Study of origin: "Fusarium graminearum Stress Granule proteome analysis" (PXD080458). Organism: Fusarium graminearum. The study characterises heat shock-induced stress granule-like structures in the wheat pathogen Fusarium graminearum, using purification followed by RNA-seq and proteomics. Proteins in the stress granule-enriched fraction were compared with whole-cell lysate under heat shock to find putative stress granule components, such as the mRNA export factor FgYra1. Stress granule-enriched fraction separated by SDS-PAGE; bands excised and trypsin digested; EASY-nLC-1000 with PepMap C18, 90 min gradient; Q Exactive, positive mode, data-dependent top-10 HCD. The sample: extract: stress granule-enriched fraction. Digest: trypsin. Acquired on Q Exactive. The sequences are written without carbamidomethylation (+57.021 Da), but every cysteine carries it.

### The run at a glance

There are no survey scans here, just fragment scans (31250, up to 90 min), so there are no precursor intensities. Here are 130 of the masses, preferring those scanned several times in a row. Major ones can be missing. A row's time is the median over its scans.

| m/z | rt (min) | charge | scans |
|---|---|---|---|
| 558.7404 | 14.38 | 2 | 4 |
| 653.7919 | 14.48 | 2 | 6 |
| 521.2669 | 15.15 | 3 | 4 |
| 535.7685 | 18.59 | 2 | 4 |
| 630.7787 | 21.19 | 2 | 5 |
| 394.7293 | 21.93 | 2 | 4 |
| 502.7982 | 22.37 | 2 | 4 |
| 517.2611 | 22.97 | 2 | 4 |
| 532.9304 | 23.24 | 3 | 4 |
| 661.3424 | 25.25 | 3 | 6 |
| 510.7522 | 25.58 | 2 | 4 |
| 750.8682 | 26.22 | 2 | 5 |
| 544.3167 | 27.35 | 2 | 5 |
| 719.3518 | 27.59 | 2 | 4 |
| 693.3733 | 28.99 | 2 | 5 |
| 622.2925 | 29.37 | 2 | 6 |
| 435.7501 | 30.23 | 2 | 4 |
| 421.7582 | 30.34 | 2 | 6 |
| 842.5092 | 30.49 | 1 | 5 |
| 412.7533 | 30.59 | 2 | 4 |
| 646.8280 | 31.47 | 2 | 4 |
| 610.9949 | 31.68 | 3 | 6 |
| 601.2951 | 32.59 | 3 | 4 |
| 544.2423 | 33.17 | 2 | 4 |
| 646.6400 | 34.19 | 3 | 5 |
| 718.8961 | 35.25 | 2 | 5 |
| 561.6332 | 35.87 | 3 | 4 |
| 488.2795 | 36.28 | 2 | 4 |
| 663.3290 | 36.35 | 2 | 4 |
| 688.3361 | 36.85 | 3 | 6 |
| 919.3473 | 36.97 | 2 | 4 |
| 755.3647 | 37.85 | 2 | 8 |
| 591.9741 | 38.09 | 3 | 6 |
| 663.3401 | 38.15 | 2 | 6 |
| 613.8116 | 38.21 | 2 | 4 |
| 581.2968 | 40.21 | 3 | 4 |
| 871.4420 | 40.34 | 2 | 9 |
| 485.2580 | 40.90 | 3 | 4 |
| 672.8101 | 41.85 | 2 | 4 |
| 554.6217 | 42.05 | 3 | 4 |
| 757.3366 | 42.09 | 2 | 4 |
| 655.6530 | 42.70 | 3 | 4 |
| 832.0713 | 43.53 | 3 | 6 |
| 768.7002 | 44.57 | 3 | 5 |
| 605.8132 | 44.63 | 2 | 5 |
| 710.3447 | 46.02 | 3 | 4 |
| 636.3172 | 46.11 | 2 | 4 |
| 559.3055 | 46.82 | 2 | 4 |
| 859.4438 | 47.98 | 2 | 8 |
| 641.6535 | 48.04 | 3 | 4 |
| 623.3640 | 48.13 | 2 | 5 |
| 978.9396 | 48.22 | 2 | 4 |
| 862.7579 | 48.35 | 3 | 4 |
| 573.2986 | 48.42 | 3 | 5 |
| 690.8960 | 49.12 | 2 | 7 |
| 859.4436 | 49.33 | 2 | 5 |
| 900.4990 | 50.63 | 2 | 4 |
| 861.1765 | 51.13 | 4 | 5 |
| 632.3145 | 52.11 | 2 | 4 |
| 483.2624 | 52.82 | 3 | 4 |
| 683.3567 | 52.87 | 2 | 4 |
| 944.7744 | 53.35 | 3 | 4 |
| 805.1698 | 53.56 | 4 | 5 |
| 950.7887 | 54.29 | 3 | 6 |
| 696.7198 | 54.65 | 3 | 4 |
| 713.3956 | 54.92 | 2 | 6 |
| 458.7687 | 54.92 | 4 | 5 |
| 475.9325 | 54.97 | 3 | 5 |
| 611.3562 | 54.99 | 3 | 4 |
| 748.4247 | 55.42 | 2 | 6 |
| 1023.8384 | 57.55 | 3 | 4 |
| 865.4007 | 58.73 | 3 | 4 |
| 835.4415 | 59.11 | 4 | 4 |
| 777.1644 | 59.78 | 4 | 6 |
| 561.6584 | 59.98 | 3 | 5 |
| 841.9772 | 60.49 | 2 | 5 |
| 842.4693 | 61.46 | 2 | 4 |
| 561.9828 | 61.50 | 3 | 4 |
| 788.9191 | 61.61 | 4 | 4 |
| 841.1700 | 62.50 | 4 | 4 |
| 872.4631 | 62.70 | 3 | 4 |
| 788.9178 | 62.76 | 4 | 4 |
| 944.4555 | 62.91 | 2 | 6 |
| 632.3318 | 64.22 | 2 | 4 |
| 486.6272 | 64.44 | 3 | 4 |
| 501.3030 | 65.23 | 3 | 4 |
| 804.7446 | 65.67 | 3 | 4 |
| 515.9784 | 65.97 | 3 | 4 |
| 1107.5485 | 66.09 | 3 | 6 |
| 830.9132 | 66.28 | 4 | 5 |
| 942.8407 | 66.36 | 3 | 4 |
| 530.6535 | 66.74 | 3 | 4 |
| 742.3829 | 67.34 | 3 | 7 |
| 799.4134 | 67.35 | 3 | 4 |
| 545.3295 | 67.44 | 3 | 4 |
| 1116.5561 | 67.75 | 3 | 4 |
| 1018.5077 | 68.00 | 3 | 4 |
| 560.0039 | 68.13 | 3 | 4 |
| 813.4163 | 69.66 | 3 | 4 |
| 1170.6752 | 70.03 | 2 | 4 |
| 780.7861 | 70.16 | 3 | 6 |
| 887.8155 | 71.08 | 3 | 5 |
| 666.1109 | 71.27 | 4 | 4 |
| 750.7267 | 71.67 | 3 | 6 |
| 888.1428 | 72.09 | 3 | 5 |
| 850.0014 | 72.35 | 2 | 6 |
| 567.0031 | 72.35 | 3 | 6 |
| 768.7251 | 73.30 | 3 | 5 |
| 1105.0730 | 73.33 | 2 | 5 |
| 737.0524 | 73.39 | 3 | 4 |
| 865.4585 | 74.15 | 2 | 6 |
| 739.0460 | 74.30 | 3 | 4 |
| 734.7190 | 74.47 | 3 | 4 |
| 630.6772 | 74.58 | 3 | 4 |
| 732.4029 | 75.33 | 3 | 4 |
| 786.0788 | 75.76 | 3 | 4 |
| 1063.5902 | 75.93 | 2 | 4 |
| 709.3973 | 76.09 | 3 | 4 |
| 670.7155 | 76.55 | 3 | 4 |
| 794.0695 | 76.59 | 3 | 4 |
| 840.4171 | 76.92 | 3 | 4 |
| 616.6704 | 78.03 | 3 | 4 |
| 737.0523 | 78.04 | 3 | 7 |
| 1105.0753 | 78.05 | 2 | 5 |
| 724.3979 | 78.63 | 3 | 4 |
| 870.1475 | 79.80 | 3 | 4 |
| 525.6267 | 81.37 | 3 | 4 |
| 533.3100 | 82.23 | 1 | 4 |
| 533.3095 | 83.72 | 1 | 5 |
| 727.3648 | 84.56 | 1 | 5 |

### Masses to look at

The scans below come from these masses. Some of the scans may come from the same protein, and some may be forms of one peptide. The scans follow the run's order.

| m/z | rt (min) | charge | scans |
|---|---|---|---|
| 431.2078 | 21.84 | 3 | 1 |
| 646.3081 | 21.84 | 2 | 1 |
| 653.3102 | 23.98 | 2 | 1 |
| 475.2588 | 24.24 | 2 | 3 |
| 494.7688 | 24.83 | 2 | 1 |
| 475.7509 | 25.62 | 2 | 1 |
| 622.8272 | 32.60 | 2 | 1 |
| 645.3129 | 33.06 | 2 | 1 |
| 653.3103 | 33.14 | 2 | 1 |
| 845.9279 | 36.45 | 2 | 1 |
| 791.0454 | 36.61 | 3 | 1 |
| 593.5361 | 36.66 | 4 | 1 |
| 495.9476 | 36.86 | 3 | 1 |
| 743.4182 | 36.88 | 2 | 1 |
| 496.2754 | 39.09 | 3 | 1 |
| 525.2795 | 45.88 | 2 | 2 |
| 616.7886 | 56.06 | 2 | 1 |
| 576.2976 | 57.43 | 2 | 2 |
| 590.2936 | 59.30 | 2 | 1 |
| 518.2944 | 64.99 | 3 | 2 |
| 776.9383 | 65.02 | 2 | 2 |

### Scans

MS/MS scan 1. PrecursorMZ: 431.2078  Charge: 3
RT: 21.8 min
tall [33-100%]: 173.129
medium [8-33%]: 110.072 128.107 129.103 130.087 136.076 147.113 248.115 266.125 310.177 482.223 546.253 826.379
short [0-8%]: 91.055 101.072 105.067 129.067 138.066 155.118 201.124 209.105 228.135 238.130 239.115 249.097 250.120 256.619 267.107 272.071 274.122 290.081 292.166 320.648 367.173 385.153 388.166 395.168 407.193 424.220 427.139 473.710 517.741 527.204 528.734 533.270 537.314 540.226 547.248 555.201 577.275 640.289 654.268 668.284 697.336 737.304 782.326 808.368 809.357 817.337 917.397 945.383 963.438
Candidate sequences:
#1 SIGAHECINYK (secure, 99%)
From: Dehydrogenase FUB6 (FUG_LOCUS211466, A0A2H3GU77, Gibberella zeae)
Identified fragments: 101.072 [internal GA-CO]; 110.072 [immonium H]; 129.067 [internal GA]; 129.103 [y1-H2O]; 130.087 [y1-NH3]; 136.076 [immonium Y]; 147.113 [y1]; 173.129 [a2]; 201.124 [b2]; 209.105 [internal AH]; 228.135 [internal IN]; 239.115 [internal HE-CO]; 249.097 [internal HE-H2O]; 266.125 [internal GAH]; 267.107 [internal HE]; 272.071 [internal EC-H2O]; 274.122 [internal CI]; 290.081 [internal EC]; 292.166 [y2-H2O]; 310.177 [y2]; 388.166 [internal CIN]; 395.168 [internal GAHE]; 407.193 [y3-NH3]; 424.220 [y3]; 427.139 [internal HEC]; 473.710 [y7-NH3++]; 482.223 [y7++]; 517.741 [y8++]; 540.226 [internal HECI]; 546.253 [y9++]; 577.275 [b6-H2O]; 697.336 [y5]; 737.304 [b7-H2O]; 808.368 [y6-H2O]; 809.357 [y6-NH3]; 826.379 [y6]; 963.438 [y7]

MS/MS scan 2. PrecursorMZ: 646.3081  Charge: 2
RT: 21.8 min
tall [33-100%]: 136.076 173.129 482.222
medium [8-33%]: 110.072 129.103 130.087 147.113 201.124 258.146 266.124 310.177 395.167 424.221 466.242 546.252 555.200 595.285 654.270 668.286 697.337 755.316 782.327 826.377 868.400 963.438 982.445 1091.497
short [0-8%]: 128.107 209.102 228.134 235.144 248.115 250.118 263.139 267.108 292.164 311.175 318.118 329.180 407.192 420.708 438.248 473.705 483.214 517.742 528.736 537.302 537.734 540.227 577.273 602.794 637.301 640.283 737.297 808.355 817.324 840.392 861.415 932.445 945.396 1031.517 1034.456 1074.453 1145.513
Same neutral mass as scan 1, at another charge and at about the same time. The peaks in common include that scan's y2, y3, y5, y6, y7, y7++, y8++ and y9++.
Candidate sequences:
#1 SIGAHECINYK (secure, 99%)
From: Dehydrogenase FUB6 (FUG_LOCUS211466, A0A2H3GU77, Gibberella zeae)
Identified fragments: 110.072 [immonium H]; 129.103 [y1-H2O]; 130.087 [y1-NH3]; 136.076 [immonium Y]; 147.113 [y1]; 173.129 [a2]; 201.124 [b2]; 209.102 [internal AH]; 228.134 [internal IN]; 258.146 [b3]; 266.124 [internal GAH]; 267.108 [internal HE]; 292.164 [y2-H2O]; 310.177 [y2]; 311.175 [b4-H2O]; 329.180 [b4]; 395.167 [internal GAHE]; 407.192 [y3-NH3]; 424.221 [y3]; 438.248 [a5]; 466.242 [b5]; 473.705 [y7-NH3++]; 482.222 [y7++]; 483.214 [b9-NH3++]; 517.742 [y8++]; 537.302 [y4]; 537.734 [y9-NH3++]; 540.227 [internal HECI]; 546.252 [y9++]; 577.273 [b6-H2O]; 595.285 [b6]; 602.794 [y10++]; 637.301 [precursor-H2O++]; 697.337 [y5]; 755.316 [b7]; 826.377 [y6]; 868.400 [b8]; 963.438 [y7]; 982.445 [b9]; 1091.497 [y9]; 1145.513 [b10]

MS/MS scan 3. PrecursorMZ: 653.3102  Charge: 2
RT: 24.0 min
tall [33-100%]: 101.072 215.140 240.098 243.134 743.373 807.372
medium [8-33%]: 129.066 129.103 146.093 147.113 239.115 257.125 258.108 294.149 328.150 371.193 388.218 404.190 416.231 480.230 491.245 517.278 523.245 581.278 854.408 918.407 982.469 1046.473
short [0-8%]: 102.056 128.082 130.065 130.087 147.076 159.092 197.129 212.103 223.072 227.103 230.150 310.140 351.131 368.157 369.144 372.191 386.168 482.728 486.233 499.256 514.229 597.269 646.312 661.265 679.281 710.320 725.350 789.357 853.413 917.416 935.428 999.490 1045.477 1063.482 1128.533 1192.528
Candidate sequences:
#1 IEQQPETWM(ox)K (secure, 99%)
From: Dehydrogenase FUB6 (FUG_LOCUS211466, A0A2H3GU77, Gibberella zeae)
Identified fragments: 101.072 [immonium Q]; 102.056 [immonium E]; 129.103 [y1-H2O]; 130.087 [y1-NH3]; 147.113 [y1]; 159.092 [immonium W]; 215.140 [a2]; 227.103 [internal PE]; 230.150 [y2-CH4SO]; 240.098 [internal EQ-H2O]; 243.134 [b2]; 257.125 [internal QQ]; 258.108 [internal EQ]; 294.149 [y2]; 310.140 [internal PET-H2O]; 328.150 [internal PET]; 368.157 [internal EQQ-H2O]; 371.193 [b3]; 372.191 [y6-CH4SO++]; 386.168 [internal EQQ]; 404.190 [y6++]; 416.231 [y3-CH4SO]; 480.230 [y3]; 499.256 [b4]; 514.229 [internal PETW]; 517.278 [y4-CH4SO]; 523.245 [y8-H2O++]; 581.278 [y4]; 661.265 [internal PETWM(ox)]; 710.320 [y5]; 725.350 [b6]; 743.373 [y6-CH4SO]; 789.357 [y6-H2O]; 807.372 [y6]; 917.416 [y7-H2O]; 918.407 [y7-NH3]; 935.428 [y7]; 999.490 [y8-CH4SO]; 1045.477 [y8-H2O]; 1046.473 [y8-NH3]; 1063.482 [y8]; 1128.533 [y9-CH4SO]; 1192.528 [y9]

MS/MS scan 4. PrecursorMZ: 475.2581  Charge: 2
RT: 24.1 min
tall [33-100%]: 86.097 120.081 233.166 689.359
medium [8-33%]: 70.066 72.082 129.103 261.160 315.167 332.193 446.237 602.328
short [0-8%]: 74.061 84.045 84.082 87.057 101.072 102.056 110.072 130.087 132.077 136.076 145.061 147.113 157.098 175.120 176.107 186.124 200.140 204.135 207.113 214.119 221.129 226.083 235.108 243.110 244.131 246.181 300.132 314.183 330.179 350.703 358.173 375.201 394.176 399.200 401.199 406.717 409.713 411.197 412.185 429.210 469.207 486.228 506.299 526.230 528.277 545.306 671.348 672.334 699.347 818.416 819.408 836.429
Candidate sequences:
#1 LFSGVNQGK (secure, 99%)
From: Dehydrogenase FUB6 (FUG_LOCUS211466, A0A2H3GU77, Gibberella zeae)
Identified fragments: 72.082 [immonium V]; 84.045 [immonium Q-NH3]; 84.082 [immonium K-NH3]; 86.097 [immonium L/I]; 87.057 [immonium N]; 101.072 [immonium Q]; 120.081 [immonium F]; 129.103 [y1-H2O]; 130.087 [y1-NH3]; 145.061 [internal SG]; 147.113 [y1]; 157.098 [internal GV]; 186.124 [y2-H2O]; 204.135 [y2]; 207.113 [internal FS-CO]; 214.119 [internal VN]; 233.166 [a2]; 235.108 [internal FS]; 243.110 [internal NQ]; 244.131 [internal SGV]; 261.160 [b2]; 300.132 [internal NQG]; 314.183 [y3-H2O]; 315.167 [y3-NH3]; 330.179 [b3-H2O]; 332.193 [y3]; 358.173 [internal SGVN]; 399.200 [internal GVNQ]; 409.713 [y8-H2O++]; 429.210 [y4-NH3]; 446.237 [y4]; 528.277 [y5-NH3]; 545.306 [y5]; 602.328 [y6]; 671.348 [y7-H2O]; 672.334 [y7-NH3]; 689.359 [y7]; 818.416 [y8-H2O]; 819.408 [y8-NH3]; 836.429 [y8]

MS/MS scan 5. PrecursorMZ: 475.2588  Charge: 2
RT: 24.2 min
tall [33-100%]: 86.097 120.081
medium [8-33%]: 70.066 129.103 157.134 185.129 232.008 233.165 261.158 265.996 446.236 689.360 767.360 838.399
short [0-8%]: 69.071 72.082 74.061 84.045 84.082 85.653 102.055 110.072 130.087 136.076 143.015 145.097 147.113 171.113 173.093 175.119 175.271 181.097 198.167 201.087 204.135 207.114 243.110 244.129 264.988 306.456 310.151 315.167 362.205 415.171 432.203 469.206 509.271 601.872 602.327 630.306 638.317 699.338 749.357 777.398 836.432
The same precursor as scan 4 and at about the same time. The peaks in common include that scan's b2, y1, y2, y4, y6, y7 and y8.
Candidate sequences:
#1 LFSGVNQGK (secure, 99%)
From: Dehydrogenase FUB6 (FUG_LOCUS211466, A0A2H3GU77, Gibberella zeae)
Identified fragments: 72.082 [immonium V]; 84.045 [immonium Q-NH3]; 84.082 [immonium K-NH3]; 86.097 [immonium L/I]; 120.081 [immonium F]; 129.103 [y1-H2O]; 130.087 [y1-NH3]; 147.113 [y1]; 204.135 [y2]; 233.165 [a2]; 243.110 [internal NQ]; 244.129 [internal SGV]; 261.158 [b2]; 315.167 [y3-NH3]; 446.236 [y4]; 602.327 [y6]; 689.360 [y7]; 836.432 [y8]

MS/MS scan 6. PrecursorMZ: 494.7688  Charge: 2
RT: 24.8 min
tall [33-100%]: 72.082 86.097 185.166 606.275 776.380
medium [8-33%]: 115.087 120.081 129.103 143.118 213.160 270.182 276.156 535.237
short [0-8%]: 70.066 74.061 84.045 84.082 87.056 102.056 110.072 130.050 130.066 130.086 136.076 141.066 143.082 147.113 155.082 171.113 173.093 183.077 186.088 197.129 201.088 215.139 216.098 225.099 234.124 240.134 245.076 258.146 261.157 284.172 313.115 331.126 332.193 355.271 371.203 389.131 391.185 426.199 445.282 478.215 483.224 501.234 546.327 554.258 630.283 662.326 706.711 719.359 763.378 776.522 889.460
Candidate sequences:
#1 VIGIAGSDEK (secure, 99%)
From: Dehydrogenase FUB6 (FUG_LOCUS211466, A0A2H3GU77, Gibberella zeae)
Identified fragments: 72.082 [immonium V]; 84.045 [immonium E-H2O]; 84.082 [immonium K-NH3]; 86.097 [immonium L/I]; 102.056 [immonium E]; 129.103 [y1-H2O]; 130.086 [y1-NH3]; 143.118 [internal IG-CO]; 147.113 [y1]; 171.113 [internal IG]; 185.166 [a2]; 213.160 [b2]; 216.098 [internal AGS]; 245.076 [internal DE]; 258.146 [y2-H2O]; 270.182 [b3]; 276.156 [y2]; 331.126 [internal AGSD]; 389.131 [internal GSDE]; 391.185 [y3]; 478.215 [y4]; 535.237 [y5]; 606.275 [y6]; 719.359 [y7]; 776.380 [y8]; 889.460 [y9]

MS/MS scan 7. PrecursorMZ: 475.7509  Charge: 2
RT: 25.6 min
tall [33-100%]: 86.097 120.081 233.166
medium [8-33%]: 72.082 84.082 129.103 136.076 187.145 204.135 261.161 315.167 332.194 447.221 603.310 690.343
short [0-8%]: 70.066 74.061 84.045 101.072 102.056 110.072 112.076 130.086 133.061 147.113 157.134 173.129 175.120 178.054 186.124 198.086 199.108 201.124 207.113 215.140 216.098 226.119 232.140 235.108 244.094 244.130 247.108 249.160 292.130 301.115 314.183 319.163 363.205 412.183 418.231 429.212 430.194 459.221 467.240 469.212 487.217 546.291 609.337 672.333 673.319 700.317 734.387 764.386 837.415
Compared with scan 5, the neutral mass is about 0.98 Da heavier. The peaks in common include that scan's b2, y1 and y2. Moved by the same mass: scan 5's y4 to 447.221, y6 to 603.310, y7 to 690.343, y8 to 837.415.
Candidate sequences:
#1 LFSGVN(deam)QGK (secure, 99%)
From: Dehydrogenase FUB6 (FUG_LOCUS211466, A0A2H3GU77, Gibberella zeae)
Identified fragments: 72.082 [immonium V]; 84.045 [immonium Q-NH3]; 84.082 [immonium K-NH3]; 86.097 [immonium L/I]; 101.072 [immonium Q]; 120.081 [immonium F]; 129.103 [y1-H2O]; 130.086 [y1-NH3]; 147.113 [y1]; 186.124 [y2-H2O]; 204.135 [y2]; 207.113 [internal FS-CO]; 216.098 [internal N(deam)Q-CO]; 226.119 [internal SGV-H2O]; 233.166 [a2]; 235.108 [internal FS]; 244.094 [internal N(deam)Q]; 244.130 [internal SGV]; 261.161 [b2]; 292.130 [internal FSG]; 301.115 [internal N(deam)QG]; 314.183 [y3-H2O]; 315.167 [y3-NH3]; 332.194 [y3]; 429.212 [y4-H2O]; 430.194 [y4-NH3]; 447.221 [y4]; 467.240 [precursor-NH3++]; 546.291 [y5]; 603.310 [y6]; 672.333 [y7-H2O]; 673.319 [y7-NH3]; 690.343 [y7]; 837.415 [y8]

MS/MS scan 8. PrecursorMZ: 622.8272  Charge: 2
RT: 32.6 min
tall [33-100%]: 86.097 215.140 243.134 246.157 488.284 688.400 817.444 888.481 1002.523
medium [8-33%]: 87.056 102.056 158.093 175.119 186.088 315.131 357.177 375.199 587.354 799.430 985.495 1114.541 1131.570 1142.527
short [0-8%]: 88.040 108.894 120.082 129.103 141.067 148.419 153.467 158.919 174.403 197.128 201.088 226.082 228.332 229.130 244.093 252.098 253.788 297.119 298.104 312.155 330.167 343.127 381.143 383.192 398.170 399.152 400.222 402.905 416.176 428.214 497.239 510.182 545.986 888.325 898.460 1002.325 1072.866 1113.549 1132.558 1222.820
Candidate sequences:
#1 LENAETVIEAR (secure, 99%)
From: Dehydrogenase FUB6 (FUG_LOCUS211466, A0A2H3GU77, Gibberella zeae)
Identified fragments: 86.097 [immonium L/I]; 87.056 [immonium N]; 102.056 [immonium E]; 158.093 [y1-NH3]; 175.119 [y1]; 186.088 [internal NA]; 201.088 [internal AE]; 215.140 [a2]; 226.082 [internal EN-H2O]; 229.130 [y2-NH3]; 243.134 [b2]; 244.093 [internal EN]; 246.157 [y2]; 297.119 [internal ENA-H2O]; 312.155 [internal ETV-H2O]; 315.131 [internal ENA]; 330.167 [internal ETV]; 357.177 [b3]; 375.199 [y3]; 400.222 [y7-H2O++]; 416.176 [internal NAET]; 428.214 [b4]; 488.284 [y4]; 587.354 [y5]; 688.400 [y6]; 799.430 [y7-H2O]; 817.444 [y7]; 888.481 [y8]; 985.495 [y9-NH3]; 1002.523 [y9]; 1113.549 [y10-H2O]; 1114.541 [y10-NH3]; 1131.570 [y10]

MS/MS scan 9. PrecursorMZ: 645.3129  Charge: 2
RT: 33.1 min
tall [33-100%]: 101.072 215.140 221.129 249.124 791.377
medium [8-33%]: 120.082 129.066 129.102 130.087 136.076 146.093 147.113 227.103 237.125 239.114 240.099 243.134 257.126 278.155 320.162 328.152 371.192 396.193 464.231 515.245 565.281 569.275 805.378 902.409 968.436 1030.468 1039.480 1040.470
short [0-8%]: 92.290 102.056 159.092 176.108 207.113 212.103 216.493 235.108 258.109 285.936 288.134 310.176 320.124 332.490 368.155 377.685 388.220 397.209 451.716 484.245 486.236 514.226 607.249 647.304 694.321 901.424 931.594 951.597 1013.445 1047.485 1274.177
Compared with scan 3, this peptide measures about 15.99 Da lighter. The peaks in common include that scan's b2, b3 and y1. Shifted by that mass: that scan's y2 to 278.155, y3 to 464.231, y4 to 565.281, y5 to 694.321, y6 to 791.377.
Candidate sequences:
#1 IEQQPETWMK (secure, 99%)
From: Dehydrogenase FUB6 (FUG_LOCUS211466, A0A2H3GU77, Gibberella zeae)
Identified fragments: 101.072 [immonium Q]; 102.056 [immonium E]; 129.102 [y1-H2O]; 130.087 [y1-NH3]; 147.113 [y1]; 159.092 [immonium W]; 215.140 [a2]; 243.134 [b2]; 278.155 [y2]; 328.152 [internal PET]; 371.192 [b3]; 396.193 [y6++]; 451.716 [y7-NH3++]; 464.231 [y3]; 515.245 [y8-H2O++]; 565.281 [y4]; 694.321 [y5]; 791.377 [y6]; 901.424 [y7-H2O]; 902.409 [y7-NH3]; 1030.468 [y8-NH3]; 1047.485 [y8]

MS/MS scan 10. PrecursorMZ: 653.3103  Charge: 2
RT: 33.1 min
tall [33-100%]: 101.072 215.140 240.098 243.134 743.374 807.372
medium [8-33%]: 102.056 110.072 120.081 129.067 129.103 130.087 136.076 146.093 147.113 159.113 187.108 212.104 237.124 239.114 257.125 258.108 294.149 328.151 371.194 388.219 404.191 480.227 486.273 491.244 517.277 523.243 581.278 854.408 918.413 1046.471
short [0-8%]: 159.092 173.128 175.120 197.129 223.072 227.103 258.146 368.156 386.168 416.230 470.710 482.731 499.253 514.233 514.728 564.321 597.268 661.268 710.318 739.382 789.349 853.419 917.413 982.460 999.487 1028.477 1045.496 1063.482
The same precursor as scan 3, but 9 min later. Shared peaks include that scan's y1, y2, y3, y4, y5, y6, y6++ and y8.
Candidate sequences:
#1 IEQQPETWM(ox)K (secure, 99%)
From: Dehydrogenase FUB6 (FUG_LOCUS211466, A0A2H3GU77, Gibberella zeae)
Identified fragments: 101.072 [immonium Q]; 102.056 [immonium E]; 129.103 [y1-H2O]; 130.087 [y1-NH3]; 147.113 [y1]; 159.092 [immonium W]; 215.140 [a2]; 227.103 [internal PE]; 240.098 [internal EQ-H2O]; 243.134 [b2]; 257.125 [internal QQ]; 258.108 [internal EQ]; 294.149 [y2]; 328.151 [internal PET]; 368.156 [internal EQQ-H2O]; 371.194 [b3]; 386.168 [internal EQQ]; 404.191 [y6++]; 416.230 [y3-CH4SO]; 480.227 [y3]; 499.253 [b4]; 514.233 [internal PETW]; 517.277 [y4-CH4SO]; 523.243 [y8-H2O++]; 581.278 [y4]; 661.268 [internal PETWM(ox)]; 710.318 [y5]; 743.374 [y6-CH4SO]; 807.372 [y6]; 917.413 [y7-H2O]; 918.413 [y7-NH3]; 999.487 [y8-CH4SO]; 1046.471 [y8-NH3]; 1063.482 [y8]

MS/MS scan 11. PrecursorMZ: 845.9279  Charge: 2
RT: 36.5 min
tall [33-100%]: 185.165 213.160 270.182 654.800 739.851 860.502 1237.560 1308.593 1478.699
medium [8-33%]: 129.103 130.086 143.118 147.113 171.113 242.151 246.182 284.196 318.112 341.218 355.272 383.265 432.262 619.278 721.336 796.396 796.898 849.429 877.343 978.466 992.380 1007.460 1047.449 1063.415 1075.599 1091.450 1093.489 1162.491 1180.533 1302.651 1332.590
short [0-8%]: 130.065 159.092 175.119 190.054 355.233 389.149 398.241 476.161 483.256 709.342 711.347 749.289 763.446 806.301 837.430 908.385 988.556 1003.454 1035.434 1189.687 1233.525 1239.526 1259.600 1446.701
Compared with scan 6, this peptide measures about 702.32 Da heavier. The peaks in common include that scan's b2, b3 and y1. Shifted by that mass: that scan's y2 to 978.466 (y7 here), y4 to 1180.533 (y9 here), y5 to 1237.560 (y10 here), y6 to 1308.593 (y11 here), y8 to 1478.699 (y13 here).
Candidate sequences:
#1 VIGIAGSDEKCEWVK (secure, 99%)
From: Dehydrogenase FUB6 (FUG_LOCUS211466, A0A2H3GU77, Gibberella zeae)
Identified fragments: 129.103 [y1-H2O]; 130.086 [y1-NH3]; 143.118 [internal IG-CO]; 147.113 [y1]; 159.092 [immonium W]; 171.113 [internal IG]; 185.165 [a2]; 213.160 [b2]; 242.151 [internal GIA]; 246.182 [y2]; 270.182 [b3]; 284.196 [internal IGI]; 355.233 [internal IGIA]; 355.272 [a4]; 383.265 [b4]; 432.262 [y3]; 476.161 [internal CEW]; 619.278 [y10++]; 654.800 [y11++]; 711.347 [y12++]; 721.336 [y5]; 739.851 [y13++]; 796.396 [y14++]; 796.898 [y14++ iso1]; 849.429 [y6]; 978.466 [y7]; 1180.533 [y9]; 1237.560 [y10]; 1259.600 [b12]; 1308.593 [y11]; 1478.699 [y13]

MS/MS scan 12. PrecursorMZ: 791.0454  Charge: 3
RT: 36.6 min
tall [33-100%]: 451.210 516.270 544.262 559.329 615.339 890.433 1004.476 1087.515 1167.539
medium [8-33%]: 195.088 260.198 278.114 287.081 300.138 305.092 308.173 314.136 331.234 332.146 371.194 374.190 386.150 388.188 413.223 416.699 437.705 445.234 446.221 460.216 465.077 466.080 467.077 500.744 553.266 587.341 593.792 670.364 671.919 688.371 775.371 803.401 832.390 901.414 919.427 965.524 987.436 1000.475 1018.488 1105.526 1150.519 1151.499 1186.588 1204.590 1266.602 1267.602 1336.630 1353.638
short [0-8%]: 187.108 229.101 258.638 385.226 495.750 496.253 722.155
Candidate sequences:
#1 HGHIAVCGSVSVYNSDEPMALK (secure, 99%)
From: Dehydrogenase FUB6 (FUG_LOCUS211466, A0A2H3GU77, Gibberella zeae)
Identified fragments: 187.108 [internal SV]; 195.088 [b2]; 229.101 [internal PM]; 258.638 [b5++]; 260.198 [y2]; 278.114 [internal YN]; 287.081 [internal CGS-H2O]; 300.138 [internal PMA]; 305.092 [internal CGS]; 308.173 [b6++]; 314.136 [b3-H2O]; 331.234 [y3]; 332.146 [b3]; 388.188 [b7++]; 413.223 [internal PMAL]; 416.699 [b8++]; 445.234 [b4]; 451.210 [b9-H2O++]; 460.216 [b9++]; 500.744 [b10-H2O++]; 516.270 [b5]; 544.262 [b11-H2O++]; 553.266 [b11++]; 559.329 [y5]; 587.341 [a6]; 593.792 [b12-H2O++]; 615.339 [b6]; 670.364 [y6-H2O]; 688.371 [y6]; 775.371 [b7]; 803.401 [y7]; 832.390 [b8]; 890.433 [y8]; 901.414 [b9-H2O]; 919.427 [b9]; 1000.475 [b10-H2O]; 1004.476 [y9]; 1018.488 [b10]; 1087.515 [b11-H2O]; 1105.526 [b11]; 1150.519 [y10-NH3]; 1167.539 [y10]; 1186.588 [b12-H2O]; 1204.590 [b12]; 1266.602 [y11]; 1267.602 [y11 iso1]; 1353.638 [y12]

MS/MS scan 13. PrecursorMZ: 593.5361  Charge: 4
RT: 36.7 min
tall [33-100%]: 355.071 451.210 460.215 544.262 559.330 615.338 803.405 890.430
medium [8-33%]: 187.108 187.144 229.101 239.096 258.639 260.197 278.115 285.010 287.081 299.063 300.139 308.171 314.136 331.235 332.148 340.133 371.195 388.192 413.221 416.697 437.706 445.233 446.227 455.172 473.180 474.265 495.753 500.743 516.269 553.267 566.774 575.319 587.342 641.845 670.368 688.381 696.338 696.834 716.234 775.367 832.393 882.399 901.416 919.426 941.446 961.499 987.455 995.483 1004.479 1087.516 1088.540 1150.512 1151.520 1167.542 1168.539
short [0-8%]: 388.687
Same neutral mass as scan 12, in a different charge state and at about the same time. Recurring here: scan 12's y2, y3, y5, y6, y7, y8, y9 and y10.
Candidate sequences:
#1 HGHIAVCGSVSVYNSDEPMALK (secure, 99%)
From: Dehydrogenase FUB6 (FUG_LOCUS211466, A0A2H3GU77, Gibberella zeae)
Identified fragments: 187.108 [internal SV]; 229.101 [internal PM]; 258.639 [b5++]; 260.197 [y2]; 278.115 [internal YN]; 300.139 [internal PMA]; 308.171 [b6++]; 314.136 [b3-H2O]; 331.235 [y3]; 332.148 [b3]; 388.192 [b7++]; 413.221 [internal PMAL]; 416.697 [b8++]; 445.233 [b4]; 451.210 [b9-H2O++]; 460.215 [b9++]; 500.743 [b10-H2O++]; 516.269 [b5]; 544.262 [b11-H2O++]; 553.267 [b11++]; 559.330 [y5]; 587.342 [a6]; 615.338 [b6]; 670.368 [y6-H2O]; 688.381 [y6]; 775.367 [b7]; 803.405 [y7]; 832.393 [b8]; 890.430 [y8]; 901.416 [b9-H2O]; 919.426 [b9]; 987.455 [y9-NH3]; 1004.479 [y9]; 1087.516 [b11-H2O]; 1150.512 [y10-NH3]; 1151.520 [y10-NH3 iso1]; 1167.542 [y10]; 1168.539 [y10 iso1]

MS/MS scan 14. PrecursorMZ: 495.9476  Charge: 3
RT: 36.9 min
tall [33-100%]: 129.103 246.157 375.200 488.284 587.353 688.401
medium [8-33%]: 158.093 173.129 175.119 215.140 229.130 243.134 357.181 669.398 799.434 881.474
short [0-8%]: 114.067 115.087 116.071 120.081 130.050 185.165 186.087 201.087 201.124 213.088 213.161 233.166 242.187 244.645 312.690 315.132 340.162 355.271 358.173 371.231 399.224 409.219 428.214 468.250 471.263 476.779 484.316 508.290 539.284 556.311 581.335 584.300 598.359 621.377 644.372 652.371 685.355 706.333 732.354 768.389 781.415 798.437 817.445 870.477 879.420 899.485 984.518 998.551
Against scan 8, the neutral mass is about 241.18 Da heavier. The peaks in common include that scan's y1, y2, y3, y4, y5, y6 and y7. Shifted by that mass: scan 8's b2 to 484.316 (b4 here), b3 to 598.359 (b5 here), b4 to 669.398 (b6 here).
Candidate sequences:
#1 IKLENAETVIEAR (probable, 95%)
#2 KILENAETVIEAR (outside chance, 5%)
From: Dehydrogenase FUB6 (FUG_LOCUS211466, A0A2H3GU77, Gibberella zeae)
Identified fragments (best match): 158.093 [y1-NH3]; 173.129 [internal TV-CO]; 175.119 [y1]; 185.165 [internal VI-CO]; 186.087 [internal NA]; 201.087 [internal AE]; 201.124 [internal TV]; 213.161 [internal VI]; 215.140 [internal LE-CO]; 229.130 [y2-NH3]; 242.187 [b2]; 243.134 [internal LE]; 244.645 [y4++]; 246.157 [y2]; 315.132 [internal ENA]; 355.271 [b3]; 358.173 [y3-NH3]; 371.231 [internal KLE]; 375.200 [y3]; 428.214 [internal LENA]; 471.263 [y4-NH3]; 484.316 [b4]; 488.284 [y4]; 581.335 [b5-NH3]; 587.353 [y5]; 598.359 [b5]; 652.371 [b6-NH3]; 669.398 [b6]; 688.401 [y6]; 781.415 [b7-NH3]; 798.437 [b7]; 799.434 [y7-H2O]; 817.445 [y7]; 870.477 [y8-H2O]; 881.474 [b8-H2O]; 899.485 [b8]; 984.518 [y9-H2O]; 998.551 [b9]

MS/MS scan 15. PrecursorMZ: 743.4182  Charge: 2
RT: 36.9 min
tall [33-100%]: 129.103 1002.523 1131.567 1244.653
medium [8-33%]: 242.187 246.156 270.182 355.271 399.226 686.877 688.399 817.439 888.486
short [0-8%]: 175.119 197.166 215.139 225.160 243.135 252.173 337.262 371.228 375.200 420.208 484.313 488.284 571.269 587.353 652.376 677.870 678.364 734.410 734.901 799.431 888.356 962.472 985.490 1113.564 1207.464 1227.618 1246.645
The same neutral mass as scan 14, at another charge and at about the same time. Shared peaks include that scan's b4, y1, y2, y3, y4, y5, y6 and y7.
Candidate sequences:
#1 IKLENAETVIEAR (secure, 99%)
From: Dehydrogenase FUB6 (FUG_LOCUS211466, A0A2H3GU77, Gibberella zeae)
Identified fragments: 175.119 [y1]; 215.139 [internal LE-CO]; 225.160 [b2-NH3]; 242.187 [b2]; 243.135 [internal LE]; 246.156 [y2]; 337.262 [b3-H2O]; 355.271 [b3]; 371.228 [internal KLE]; 375.200 [y3]; 484.313 [b4]; 488.284 [y4]; 587.353 [y5]; 677.870 [y12-H2O++]; 678.364 [y12-NH3++]; 686.877 [y12++]; 688.399 [y6]; 734.410 [precursor-H2O++]; 734.901 [precursor-NH3++]; 799.431 [y7-H2O]; 817.439 [y7]; 888.486 [y8]; 985.490 [y9-NH3]; 1002.523 [y9]; 1113.564 [y10-H2O]; 1131.567 [y10]; 1227.618 [y11-NH3]; 1244.653 [y11]

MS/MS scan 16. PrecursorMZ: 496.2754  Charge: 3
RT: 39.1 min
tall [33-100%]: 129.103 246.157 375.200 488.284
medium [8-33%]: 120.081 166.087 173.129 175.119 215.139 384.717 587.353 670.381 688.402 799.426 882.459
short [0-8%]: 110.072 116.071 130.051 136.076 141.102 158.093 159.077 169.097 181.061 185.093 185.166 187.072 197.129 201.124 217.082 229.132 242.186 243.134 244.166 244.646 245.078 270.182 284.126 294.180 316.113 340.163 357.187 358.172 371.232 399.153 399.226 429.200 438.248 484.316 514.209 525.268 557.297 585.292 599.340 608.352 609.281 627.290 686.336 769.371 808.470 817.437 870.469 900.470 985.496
Against scan 15, this peptide measures about 0.98 Da heavier. The peaks in common include that scan's b4, y1, y2, y3, y4, y5, y6 and y7.
Candidate sequences:
#1 IKLEN(deam)AETVIEAR (probable, 95%)
From: Dehydrogenase FUB6 (FUG_LOCUS211466, A0A2H3GU77, Gibberella zeae)
Identified fragments: 158.093 [y1-NH3]; 159.077 [internal N(deam)A-CO]; 173.129 [internal TV-CO]; 175.119 [y1]; 187.072 [internal N(deam)A]; 201.124 [internal TV]; 215.139 [internal LE-CO]; 217.082 [internal EN(deam)-CO]; 229.132 [y2-NH3]; 242.186 [b2]; 243.134 [internal LE]; 244.646 [y4++]; 245.078 [internal EN(deam)]; 246.157 [y2]; 294.180 [y5++]; 316.113 [internal EN(deam)A]; 357.187 [y3-H2O]; 358.172 [y3-NH3]; 371.232 [internal KLE]; 375.200 [y3]; 429.200 [internal LEN(deam)A]; 484.316 [b4]; 488.284 [y4]; 587.353 [y5]; 599.340 [b5]; 670.381 [b6]; 688.402 [y6]; 799.426 [b7]; 817.437 [y7]; 870.469 [y8-H2O]; 882.459 [b8-H2O]; 900.470 [b8]; 985.496 [y9-H2O]

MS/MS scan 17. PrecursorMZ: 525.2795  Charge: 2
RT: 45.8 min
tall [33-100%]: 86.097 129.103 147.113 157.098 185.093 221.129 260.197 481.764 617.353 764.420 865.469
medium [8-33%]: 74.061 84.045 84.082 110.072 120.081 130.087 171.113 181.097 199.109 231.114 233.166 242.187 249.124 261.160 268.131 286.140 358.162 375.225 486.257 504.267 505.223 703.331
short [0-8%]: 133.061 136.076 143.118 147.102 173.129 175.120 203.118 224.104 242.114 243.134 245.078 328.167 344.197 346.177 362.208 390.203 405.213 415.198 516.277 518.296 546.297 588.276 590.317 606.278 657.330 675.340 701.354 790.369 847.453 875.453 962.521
Candidate sequences:
#1 SPTFLEDLK (secure, 99%)
From: Dehydrogenase FUB6 (FUG_LOCUS211466, A0A2H3GU77, Gibberella zeae)
Identified fragments: 74.061 [immonium T]; 84.045 [immonium E-H2O]; 84.082 [immonium K-NH3]; 86.097 [immonium L/I]; 120.081 [immonium F]; 129.103 [y1-H2O]; 130.087 [y1-NH3]; 147.113 [y1]; 157.098 [a2]; 171.113 [internal PT-CO]; 181.097 [internal PT-H2O]; 185.093 [b2]; 199.109 [internal PT]; 221.129 [internal TF-CO]; 231.114 [internal TF-H2O]; 233.166 [internal FL-CO]; 242.187 [y2-H2O]; 243.134 [internal LE]; 245.078 [internal ED]; 249.124 [internal TF]; 260.197 [y2]; 261.160 [internal FL]; 268.131 [b3-H2O]; 286.140 [b3]; 328.167 [internal PTF-H2O]; 344.197 [internal TFL-H2O]; 346.177 [internal PTF]; 358.162 [internal LED]; 362.208 [internal TFL]; 375.225 [y3]; 390.203 [internal FLE]; 415.198 [b4-H2O]; 481.764 [y8++]; 486.257 [y4-H2O]; 504.267 [y4]; 516.277 [precursor-H2O++]; 518.296 [a5]; 546.297 [b5]; 617.353 [y5]; 657.330 [b6-H2O]; 675.340 [b6]; 703.331 [internal PTFLED]; 764.420 [y6]; 790.369 [b7]; 847.453 [y7-H2O]; 865.469 [y7]; 962.521 [y8]

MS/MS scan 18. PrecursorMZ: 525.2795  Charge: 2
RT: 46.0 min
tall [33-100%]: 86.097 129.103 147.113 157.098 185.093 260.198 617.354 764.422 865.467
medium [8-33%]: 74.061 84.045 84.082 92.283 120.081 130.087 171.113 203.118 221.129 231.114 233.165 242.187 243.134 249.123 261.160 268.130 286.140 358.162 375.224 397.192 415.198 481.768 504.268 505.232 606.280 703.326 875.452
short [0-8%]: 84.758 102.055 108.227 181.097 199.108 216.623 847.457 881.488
The same precursor as scan 17 and at about the same time. Recurring here: that scan's y1, y2, y3, y4, y5, y6, y7 and y8++.
Candidate sequences:
#1 SPTFLEDLK (secure, 99%)
From: Dehydrogenase FUB6 (FUG_LOCUS211466, A0A2H3GU77, Gibberella zeae)
Identified fragments: 74.061 [immonium T]; 84.045 [immonium E-H2O]; 84.082 [immonium K-NH3]; 86.097 [immonium L/I]; 102.055 [immonium E]; 120.081 [immonium F]; 129.103 [y1-H2O]; 130.087 [y1-NH3]; 147.113 [y1]; 157.098 [a2]; 171.113 [internal PT-CO]; 181.097 [internal PT-H2O]; 185.093 [b2]; 199.108 [internal PT]; 221.129 [internal TF-CO]; 231.114 [internal TF-H2O]; 233.165 [internal FL-CO]; 242.187 [y2-H2O]; 243.134 [internal LE]; 249.123 [internal TF]; 260.198 [y2]; 261.160 [internal FL]; 268.130 [b3-H2O]; 286.140 [b3]; 358.162 [internal LED]; 375.224 [y3]; 415.198 [b4-H2O]; 481.768 [y8++]; 504.268 [y4]; 505.232 [internal FLED]; 617.354 [y5]; 764.422 [y6]; 847.457 [y7-H2O]; 865.467 [y7]

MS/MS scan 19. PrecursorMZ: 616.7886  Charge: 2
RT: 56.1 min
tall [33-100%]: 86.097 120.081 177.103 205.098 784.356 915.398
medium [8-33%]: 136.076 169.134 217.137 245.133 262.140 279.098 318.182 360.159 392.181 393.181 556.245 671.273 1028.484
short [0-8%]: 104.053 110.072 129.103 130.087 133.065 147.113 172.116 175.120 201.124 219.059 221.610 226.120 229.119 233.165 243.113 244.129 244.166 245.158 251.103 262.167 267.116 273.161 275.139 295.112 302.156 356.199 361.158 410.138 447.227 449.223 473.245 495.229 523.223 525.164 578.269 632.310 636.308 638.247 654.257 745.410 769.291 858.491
Candidate sequences:
#1 GFIMLDYMDK (secure, 99%)
From: Dehydrogenase FUB6 (FUG_LOCUS211466, A0A2H3GU77, Gibberella zeae)
Identified fragments: 86.097 [immonium L/I]; 104.053 [immonium M]; 120.081 [immonium F]; 129.103 [y1-H2O]; 130.087 [y1-NH3]; 136.076 [immonium Y]; 147.113 [y1]; 177.103 [a2]; 201.124 [internal LD-CO]; 205.098 [b2]; 217.137 [internal IM-CO]; 229.119 [internal LD]; 244.129 [y2-H2O]; 245.133 [internal IM]; 251.103 [internal DY-CO]; 262.140 [y2]; 267.116 [internal YM-CO]; 279.098 [internal DY]; 295.112 [internal YM]; 318.182 [b3]; 360.159 [internal MLD]; 392.181 [internal LDY]; 393.181 [y3]; 410.138 [internal DYM]; 449.223 [b4]; 473.245 [internal IMLD]; 523.223 [internal MLDY]; 525.164 [internal DYMD]; 556.245 [y4]; 671.273 [y5]; 784.356 [y6]; 915.398 [y7]; 1028.484 [y8]

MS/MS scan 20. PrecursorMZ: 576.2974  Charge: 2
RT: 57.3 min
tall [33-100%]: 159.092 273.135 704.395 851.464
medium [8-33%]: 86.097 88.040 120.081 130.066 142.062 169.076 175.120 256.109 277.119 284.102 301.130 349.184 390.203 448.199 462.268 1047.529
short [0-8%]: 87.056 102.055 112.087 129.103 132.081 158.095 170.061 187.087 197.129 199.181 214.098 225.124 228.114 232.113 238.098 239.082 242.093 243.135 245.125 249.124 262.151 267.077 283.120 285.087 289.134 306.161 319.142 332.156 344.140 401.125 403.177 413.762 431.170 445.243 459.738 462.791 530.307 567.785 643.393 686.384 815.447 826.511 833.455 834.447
Candidate sequences:
#1 NWFELISSR (secure, 99%)
From: Dehydrogenase FUB6 (FUG_LOCUS211466, A0A2H3GU77, Gibberella zeae)
Identified fragments: 86.097 [immonium L/I]; 87.056 [a1]; 102.055 [immonium E]; 112.087 [immonium R-NH3]; 120.081 [immonium F]; 158.095 [y1-NH3]; 159.092 [immonium W]; 175.120 [y1]; 225.124 [internal EL-H2O]; 243.135 [internal EL]; 245.125 [y2-NH3]; 249.124 [internal FE-CO]; 262.151 [y2]; 273.135 [a2]; 277.119 [internal FE]; 283.120 [b2-H2O]; 284.102 [b2-NH3]; 301.130 [b2]; 332.156 [y3-NH3]; 349.184 [y3]; 390.203 [internal FEL]; 431.170 [b3-NH3]; 445.243 [y4-NH3]; 448.199 [b3]; 462.268 [y4]; 567.785 [precursor-NH3++]; 686.384 [y6-H2O]; 704.395 [y6]; 833.455 [y7-H2O]; 851.464 [y7]

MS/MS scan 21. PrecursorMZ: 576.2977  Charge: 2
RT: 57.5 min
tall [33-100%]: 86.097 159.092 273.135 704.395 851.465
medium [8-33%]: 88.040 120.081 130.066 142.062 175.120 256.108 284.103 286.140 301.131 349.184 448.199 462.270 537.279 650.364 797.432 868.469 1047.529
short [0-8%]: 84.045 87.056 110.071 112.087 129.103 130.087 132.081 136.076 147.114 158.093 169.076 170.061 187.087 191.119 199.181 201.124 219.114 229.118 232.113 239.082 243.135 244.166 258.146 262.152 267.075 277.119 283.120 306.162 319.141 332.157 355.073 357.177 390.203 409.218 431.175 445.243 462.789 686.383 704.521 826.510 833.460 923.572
The same precursor as scan 20 and at about the same time. Shared peaks include that scan's b2, b3, y1, y2, y3, y4, y6 and y7.
Candidate sequences:
#1 NWFELISSR (secure, 99%)
From: Dehydrogenase FUB6 (FUG_LOCUS211466, A0A2H3GU77, Gibberella zeae)
Identified fragments: 84.045 [immonium E-H2O]; 86.097 [immonium L/I]; 87.056 [a1]; 112.087 [immonium R-NH3]; 120.081 [immonium F]; 158.093 [y1-NH3]; 159.092 [immonium W]; 175.120 [y1]; 201.124 [internal IS]; 243.135 [internal EL]; 262.152 [y2]; 273.135 [a2]; 277.119 [internal FE]; 283.120 [b2-H2O]; 284.103 [b2-NH3]; 301.131 [b2]; 332.157 [y3-NH3]; 349.184 [y3]; 390.203 [internal FEL]; 431.175 [b3-NH3]; 445.243 [y4-NH3]; 448.199 [b3]; 462.270 [y4]; 686.383 [y6-H2O]; 704.395 [y6]; 833.460 [y7-H2O]; 851.465 [y7]

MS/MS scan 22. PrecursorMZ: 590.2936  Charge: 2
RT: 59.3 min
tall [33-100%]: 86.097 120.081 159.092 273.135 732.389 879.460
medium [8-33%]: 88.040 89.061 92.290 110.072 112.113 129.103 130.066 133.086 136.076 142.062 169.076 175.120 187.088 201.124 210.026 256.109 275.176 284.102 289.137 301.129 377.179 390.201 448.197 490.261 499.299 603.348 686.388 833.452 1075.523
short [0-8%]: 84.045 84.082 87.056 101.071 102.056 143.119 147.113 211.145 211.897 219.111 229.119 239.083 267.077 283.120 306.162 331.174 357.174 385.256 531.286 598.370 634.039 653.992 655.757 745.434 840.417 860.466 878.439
Candidate sequences:
#1 NWFELISS(fo)R (uncertain, 45%)
#2 NWFELIS(fo)SR (uncertain, 45%)
From: Dehydrogenase FUB6 (FUG_LOCUS211466, A0A2H3GU77, Gibberella zeae)
Identified fragments (best match): 84.045 [immonium E-H2O]; 86.097 [immonium L/I]; 87.056 [a1]; 102.056 [immonium E]; 120.081 [immonium F]; 159.092 [immonium W]; 175.120 [y1]; 201.124 [internal IS]; 273.135 [a2]; 283.120 [b2-H2O]; 284.102 [b2-NH3]; 301.129 [b2]; 377.179 [y3]; 390.201 [internal FEL]; 448.197 [b3]; 490.261 [y4]; 603.348 [y5]; 732.389 [y6]; 879.460 [y7]

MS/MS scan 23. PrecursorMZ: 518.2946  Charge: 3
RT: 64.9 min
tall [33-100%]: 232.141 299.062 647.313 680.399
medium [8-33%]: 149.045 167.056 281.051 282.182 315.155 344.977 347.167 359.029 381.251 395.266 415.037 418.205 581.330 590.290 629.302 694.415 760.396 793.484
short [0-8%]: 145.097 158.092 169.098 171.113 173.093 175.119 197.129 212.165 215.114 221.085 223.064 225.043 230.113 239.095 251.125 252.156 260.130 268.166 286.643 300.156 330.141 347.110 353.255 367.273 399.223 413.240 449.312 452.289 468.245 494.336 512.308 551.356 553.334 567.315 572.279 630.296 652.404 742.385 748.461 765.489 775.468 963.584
Candidate sequences:
#1 VPAILGELIGATADGR (secure, 99%)
From: Dehydrogenase FUB6 (FUG_LOCUS211466, A0A2H3GU77, Gibberella zeae)
Identified fragments: 145.097 [internal AT-CO]; 158.092 [y1-NH3]; 169.098 [internal PA]; 171.113 [internal LG]; 173.093 [internal AT]; 175.119 [y1]; 197.129 [b2]; 215.114 [y2-NH3]; 230.113 [internal GAT]; 232.141 [y2]; 251.125 [y5-H2O++]; 260.130 [y5++]; 268.166 [b3]; 282.182 [internal PAI]; 286.643 [y6-H2O++]; 300.156 [internal LGE]; 315.155 [y7-H2O++]; 330.141 [y3-NH3]; 347.167 [y3]; 353.255 [a4]; 381.251 [b4]; 395.266 [internal PAIL]; 413.240 [internal ILGE]; 418.205 [y4]; 452.289 [internal PAILG]; 494.336 [b5]; 551.356 [b6]; 572.279 [y6-H2O]; 581.330 [internal PAILGE]; 590.290 [y6]; 629.302 [y7-H2O]; 647.313 [y7]; 652.404 [a7]; 680.399 [b7]; 742.385 [y8-H2O]; 760.396 [y8]; 765.489 [a8]; 775.468 [b8-H2O]; 793.484 [b8]; 963.584 [b10]

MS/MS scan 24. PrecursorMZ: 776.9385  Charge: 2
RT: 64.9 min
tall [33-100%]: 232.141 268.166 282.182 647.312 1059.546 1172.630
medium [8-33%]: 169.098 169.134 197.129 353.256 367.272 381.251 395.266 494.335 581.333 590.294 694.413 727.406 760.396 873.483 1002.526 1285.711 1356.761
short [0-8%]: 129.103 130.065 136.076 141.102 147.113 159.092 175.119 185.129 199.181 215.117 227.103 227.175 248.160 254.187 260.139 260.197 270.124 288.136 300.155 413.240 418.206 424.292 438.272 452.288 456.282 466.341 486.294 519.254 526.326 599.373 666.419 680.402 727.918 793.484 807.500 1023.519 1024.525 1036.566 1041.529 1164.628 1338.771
Same neutral mass as scan 23, at another charge and at about the same time. The peaks in common include that scan's b7, b8, y1, y2, y4, y6, y7 and y8.
Candidate sequences:
#1 VPAILGELIGATADGR (secure, 99%)
From: Dehydrogenase FUB6 (FUG_LOCUS211466, A0A2H3GU77, Gibberella zeae)
Identified fragments: 141.102 [internal PA-CO]; 169.098 [internal PA]; 169.134 [a2]; 175.119 [y1]; 185.129 [internal AI]; 197.129 [b2]; 199.181 [internal IL-CO]; 215.117 [y2-NH3]; 227.175 [internal IL]; 232.141 [y2]; 268.166 [b3]; 282.182 [internal PAI]; 300.155 [internal LGE]; 353.256 [a4]; 381.251 [b4]; 395.266 [internal PAIL]; 413.240 [internal ILGE]; 418.206 [y4]; 452.288 [internal PAILG]; 466.341 [a5]; 494.335 [b5]; 519.254 [y5]; 581.333 [internal PAILGE]; 590.294 [y6]; 647.312 [y7]; 680.402 [b7]; 727.406 [y15++]; 760.396 [y8]; 793.484 [b8]; 873.483 [y9]; 1002.526 [y10]; 1041.529 [y11-H2O]; 1059.546 [y11]; 1172.630 [y12]; 1285.711 [y13]; 1356.761 [y14]

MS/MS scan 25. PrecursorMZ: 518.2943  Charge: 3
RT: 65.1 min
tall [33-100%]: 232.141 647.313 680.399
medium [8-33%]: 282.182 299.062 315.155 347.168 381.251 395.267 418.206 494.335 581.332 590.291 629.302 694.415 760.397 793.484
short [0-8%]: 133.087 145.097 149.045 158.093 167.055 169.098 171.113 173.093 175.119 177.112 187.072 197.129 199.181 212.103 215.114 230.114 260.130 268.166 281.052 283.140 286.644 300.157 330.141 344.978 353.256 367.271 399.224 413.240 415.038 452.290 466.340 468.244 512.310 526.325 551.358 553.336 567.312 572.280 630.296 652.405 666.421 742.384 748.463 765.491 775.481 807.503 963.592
The same precursor as scan 23 and at about the same time. The peaks in common include that scan's y1, y2, y3, y4, y5++, y6, y7 and y8.
Candidate sequences:
#1 VPAILGELIGATADGR (secure, 99%)
From: Dehydrogenase FUB6 (FUG_LOCUS211466, A0A2H3GU77, Gibberella zeae)
Identified fragments: 145.097 [internal AT-CO]; 158.093 [y1-NH3]; 169.098 [internal PA]; 171.113 [internal LG]; 173.093 [internal AT]; 175.119 [y1]; 187.072 [internal GE]; 197.129 [b2]; 212.103 [internal GAT-H2O]; 215.114 [y2-NH3]; 230.114 [internal GAT]; 232.141 [y2]; 260.130 [y5++]; 268.166 [b3]; 282.182 [internal PAI]; 286.644 [y6-H2O++]; 300.157 [internal LGE]; 315.155 [y7-H2O++]; 330.141 [y3-NH3]; 347.168 [y3]; 353.256 [a4]; 381.251 [b4]; 395.267 [internal PAIL]; 413.240 [internal ILGE]; 418.206 [y4]; 452.290 [internal PAILG]; 466.340 [a5]; 494.335 [b5]; 551.358 [b6]; 572.280 [y6-H2O]; 581.332 [internal PAILGE]; 590.291 [y6]; 629.302 [y7-H2O]; 647.313 [y7]; 652.405 [a7]; 680.399 [b7]; 742.384 [y8-H2O]; 760.397 [y8]; 765.491 [a8]; 775.481 [b8-H2O]; 793.484 [b8]; 963.592 [b10]

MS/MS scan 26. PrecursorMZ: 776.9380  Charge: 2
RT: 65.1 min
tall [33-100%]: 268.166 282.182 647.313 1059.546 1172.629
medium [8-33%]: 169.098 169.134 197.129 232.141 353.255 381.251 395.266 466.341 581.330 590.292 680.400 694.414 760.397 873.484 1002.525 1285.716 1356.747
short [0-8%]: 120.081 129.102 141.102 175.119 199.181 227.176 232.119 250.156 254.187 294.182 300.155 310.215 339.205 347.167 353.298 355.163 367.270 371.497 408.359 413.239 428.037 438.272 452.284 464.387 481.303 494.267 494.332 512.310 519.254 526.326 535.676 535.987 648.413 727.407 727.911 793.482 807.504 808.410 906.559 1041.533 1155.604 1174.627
Same neutral mass as scan 25, at another charge and at about the same time. Recurring here: scan 25's b7, b8, y1, y2, y3, y6, y7 and y8.
Candidate sequences:
#1 VPAILGELIGATADGR (secure, 99%)
From: Dehydrogenase FUB6 (FUG_LOCUS211466, A0A2H3GU77, Gibberella zeae)
Identified fragments: 141.102 [internal PA-CO]; 169.098 [internal PA]; 169.134 [a2]; 175.119 [y1]; 197.129 [b2]; 199.181 [internal IL-CO]; 227.176 [internal IL]; 232.141 [y2]; 250.156 [b3-H2O]; 268.166 [b3]; 282.182 [internal PAI]; 300.155 [internal LGE]; 347.167 [y3]; 353.255 [a4]; 381.251 [b4]; 395.266 [internal PAIL]; 413.239 [internal ILGE]; 452.284 [internal PAILG]; 466.341 [a5]; 494.332 [b5]; 519.254 [y5]; 581.330 [internal PAILGE]; 590.292 [y6]; 647.313 [y7]; 680.400 [b7]; 727.407 [y15++]; 727.911 [y15++ iso1]; 760.397 [y8]; 793.482 [b8]; 873.484 [y9]; 1002.525 [y10]; 1041.533 [y11-H2O]; 1059.546 [y11]; 1155.604 [y12-NH3]; 1172.629 [y12]; 1285.716 [y13]; 1356.747 [y14]

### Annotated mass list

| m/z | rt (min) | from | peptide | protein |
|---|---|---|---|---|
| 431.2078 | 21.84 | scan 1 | SIGAHECINYK | Dehydrogenase FUB6 (A0A2H3GU77) |
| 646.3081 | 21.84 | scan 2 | SIGAHECINYK | Dehydrogenase FUB6 (A0A2H3GU77) |
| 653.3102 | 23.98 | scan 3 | IEQQPETWM(ox)K | Dehydrogenase FUB6 (A0A2H3GU77) |
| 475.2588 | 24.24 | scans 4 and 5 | LFSGVNQGK | Dehydrogenase FUB6 (A0A2H3GU77) |
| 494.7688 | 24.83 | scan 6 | VIGIAGSDEK | Dehydrogenase FUB6 (A0A2H3GU77) |
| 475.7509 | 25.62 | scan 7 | LFSGVN(deam)QGK | Dehydrogenase FUB6 (A0A2H3GU77) |
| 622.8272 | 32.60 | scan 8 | LENAETVIEAR | Dehydrogenase FUB6 (A0A2H3GU77) |
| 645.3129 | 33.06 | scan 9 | IEQQPETWMK | Dehydrogenase FUB6 (A0A2H3GU77) |
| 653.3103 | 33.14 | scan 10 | IEQQPETWM(ox)K | Dehydrogenase FUB6 (A0A2H3GU77) |
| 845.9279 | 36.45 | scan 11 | VIGIAGSDEKCEWVK | Dehydrogenase FUB6 (A0A2H3GU77) |
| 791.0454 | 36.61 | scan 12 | HGHIAVCGSVSVYNSDEPMALK | Dehydrogenase FUB6 (A0A2H3GU77) |
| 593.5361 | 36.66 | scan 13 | HGHIAVCGSVSVYNSDEPMALK | Dehydrogenase FUB6 (A0A2H3GU77) |
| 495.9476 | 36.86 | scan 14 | IKLENAETVIEAR | Dehydrogenase FUB6 (A0A2H3GU77) |
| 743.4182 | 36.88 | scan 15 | IKLENAETVIEAR | Dehydrogenase FUB6 (A0A2H3GU77) |
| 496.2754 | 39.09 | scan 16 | IKLEN(deam)AETVIEAR | Dehydrogenase FUB6 (A0A2H3GU77) |
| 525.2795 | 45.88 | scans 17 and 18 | SPTFLEDLK | Dehydrogenase FUB6 (A0A2H3GU77) |
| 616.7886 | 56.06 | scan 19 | GFIMLDYMDK | Dehydrogenase FUB6 (A0A2H3GU77) |
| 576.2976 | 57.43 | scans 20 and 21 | NWFELISSR | Dehydrogenase FUB6 (A0A2H3GU77) |
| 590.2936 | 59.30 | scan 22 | NWFELISS(fo)R (site uncertain) | Dehydrogenase FUB6 (A0A2H3GU77) |
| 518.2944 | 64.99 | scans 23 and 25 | VPAILGELIGATADGR | Dehydrogenase FUB6 (A0A2H3GU77) |
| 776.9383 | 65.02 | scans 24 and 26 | VPAILGELIGATADGR | Dehydrogenase FUB6 (A0A2H3GU77) |

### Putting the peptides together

- Scans 1, 2, 3, 4, 5, 6, 7, 8, 9, 10, 11, 12, 13, 14, 15, 16, 17, 18, 19, 20, 21, 22, 23, 24, 25 and 26: 12 peptides of Dehydrogenase FUB6 (FUG_LOCUS211466, A0A2H3GU77, Gibberella zeae). These scans cover residues 190-224, 253-283 and 288-345 of its 352 residues.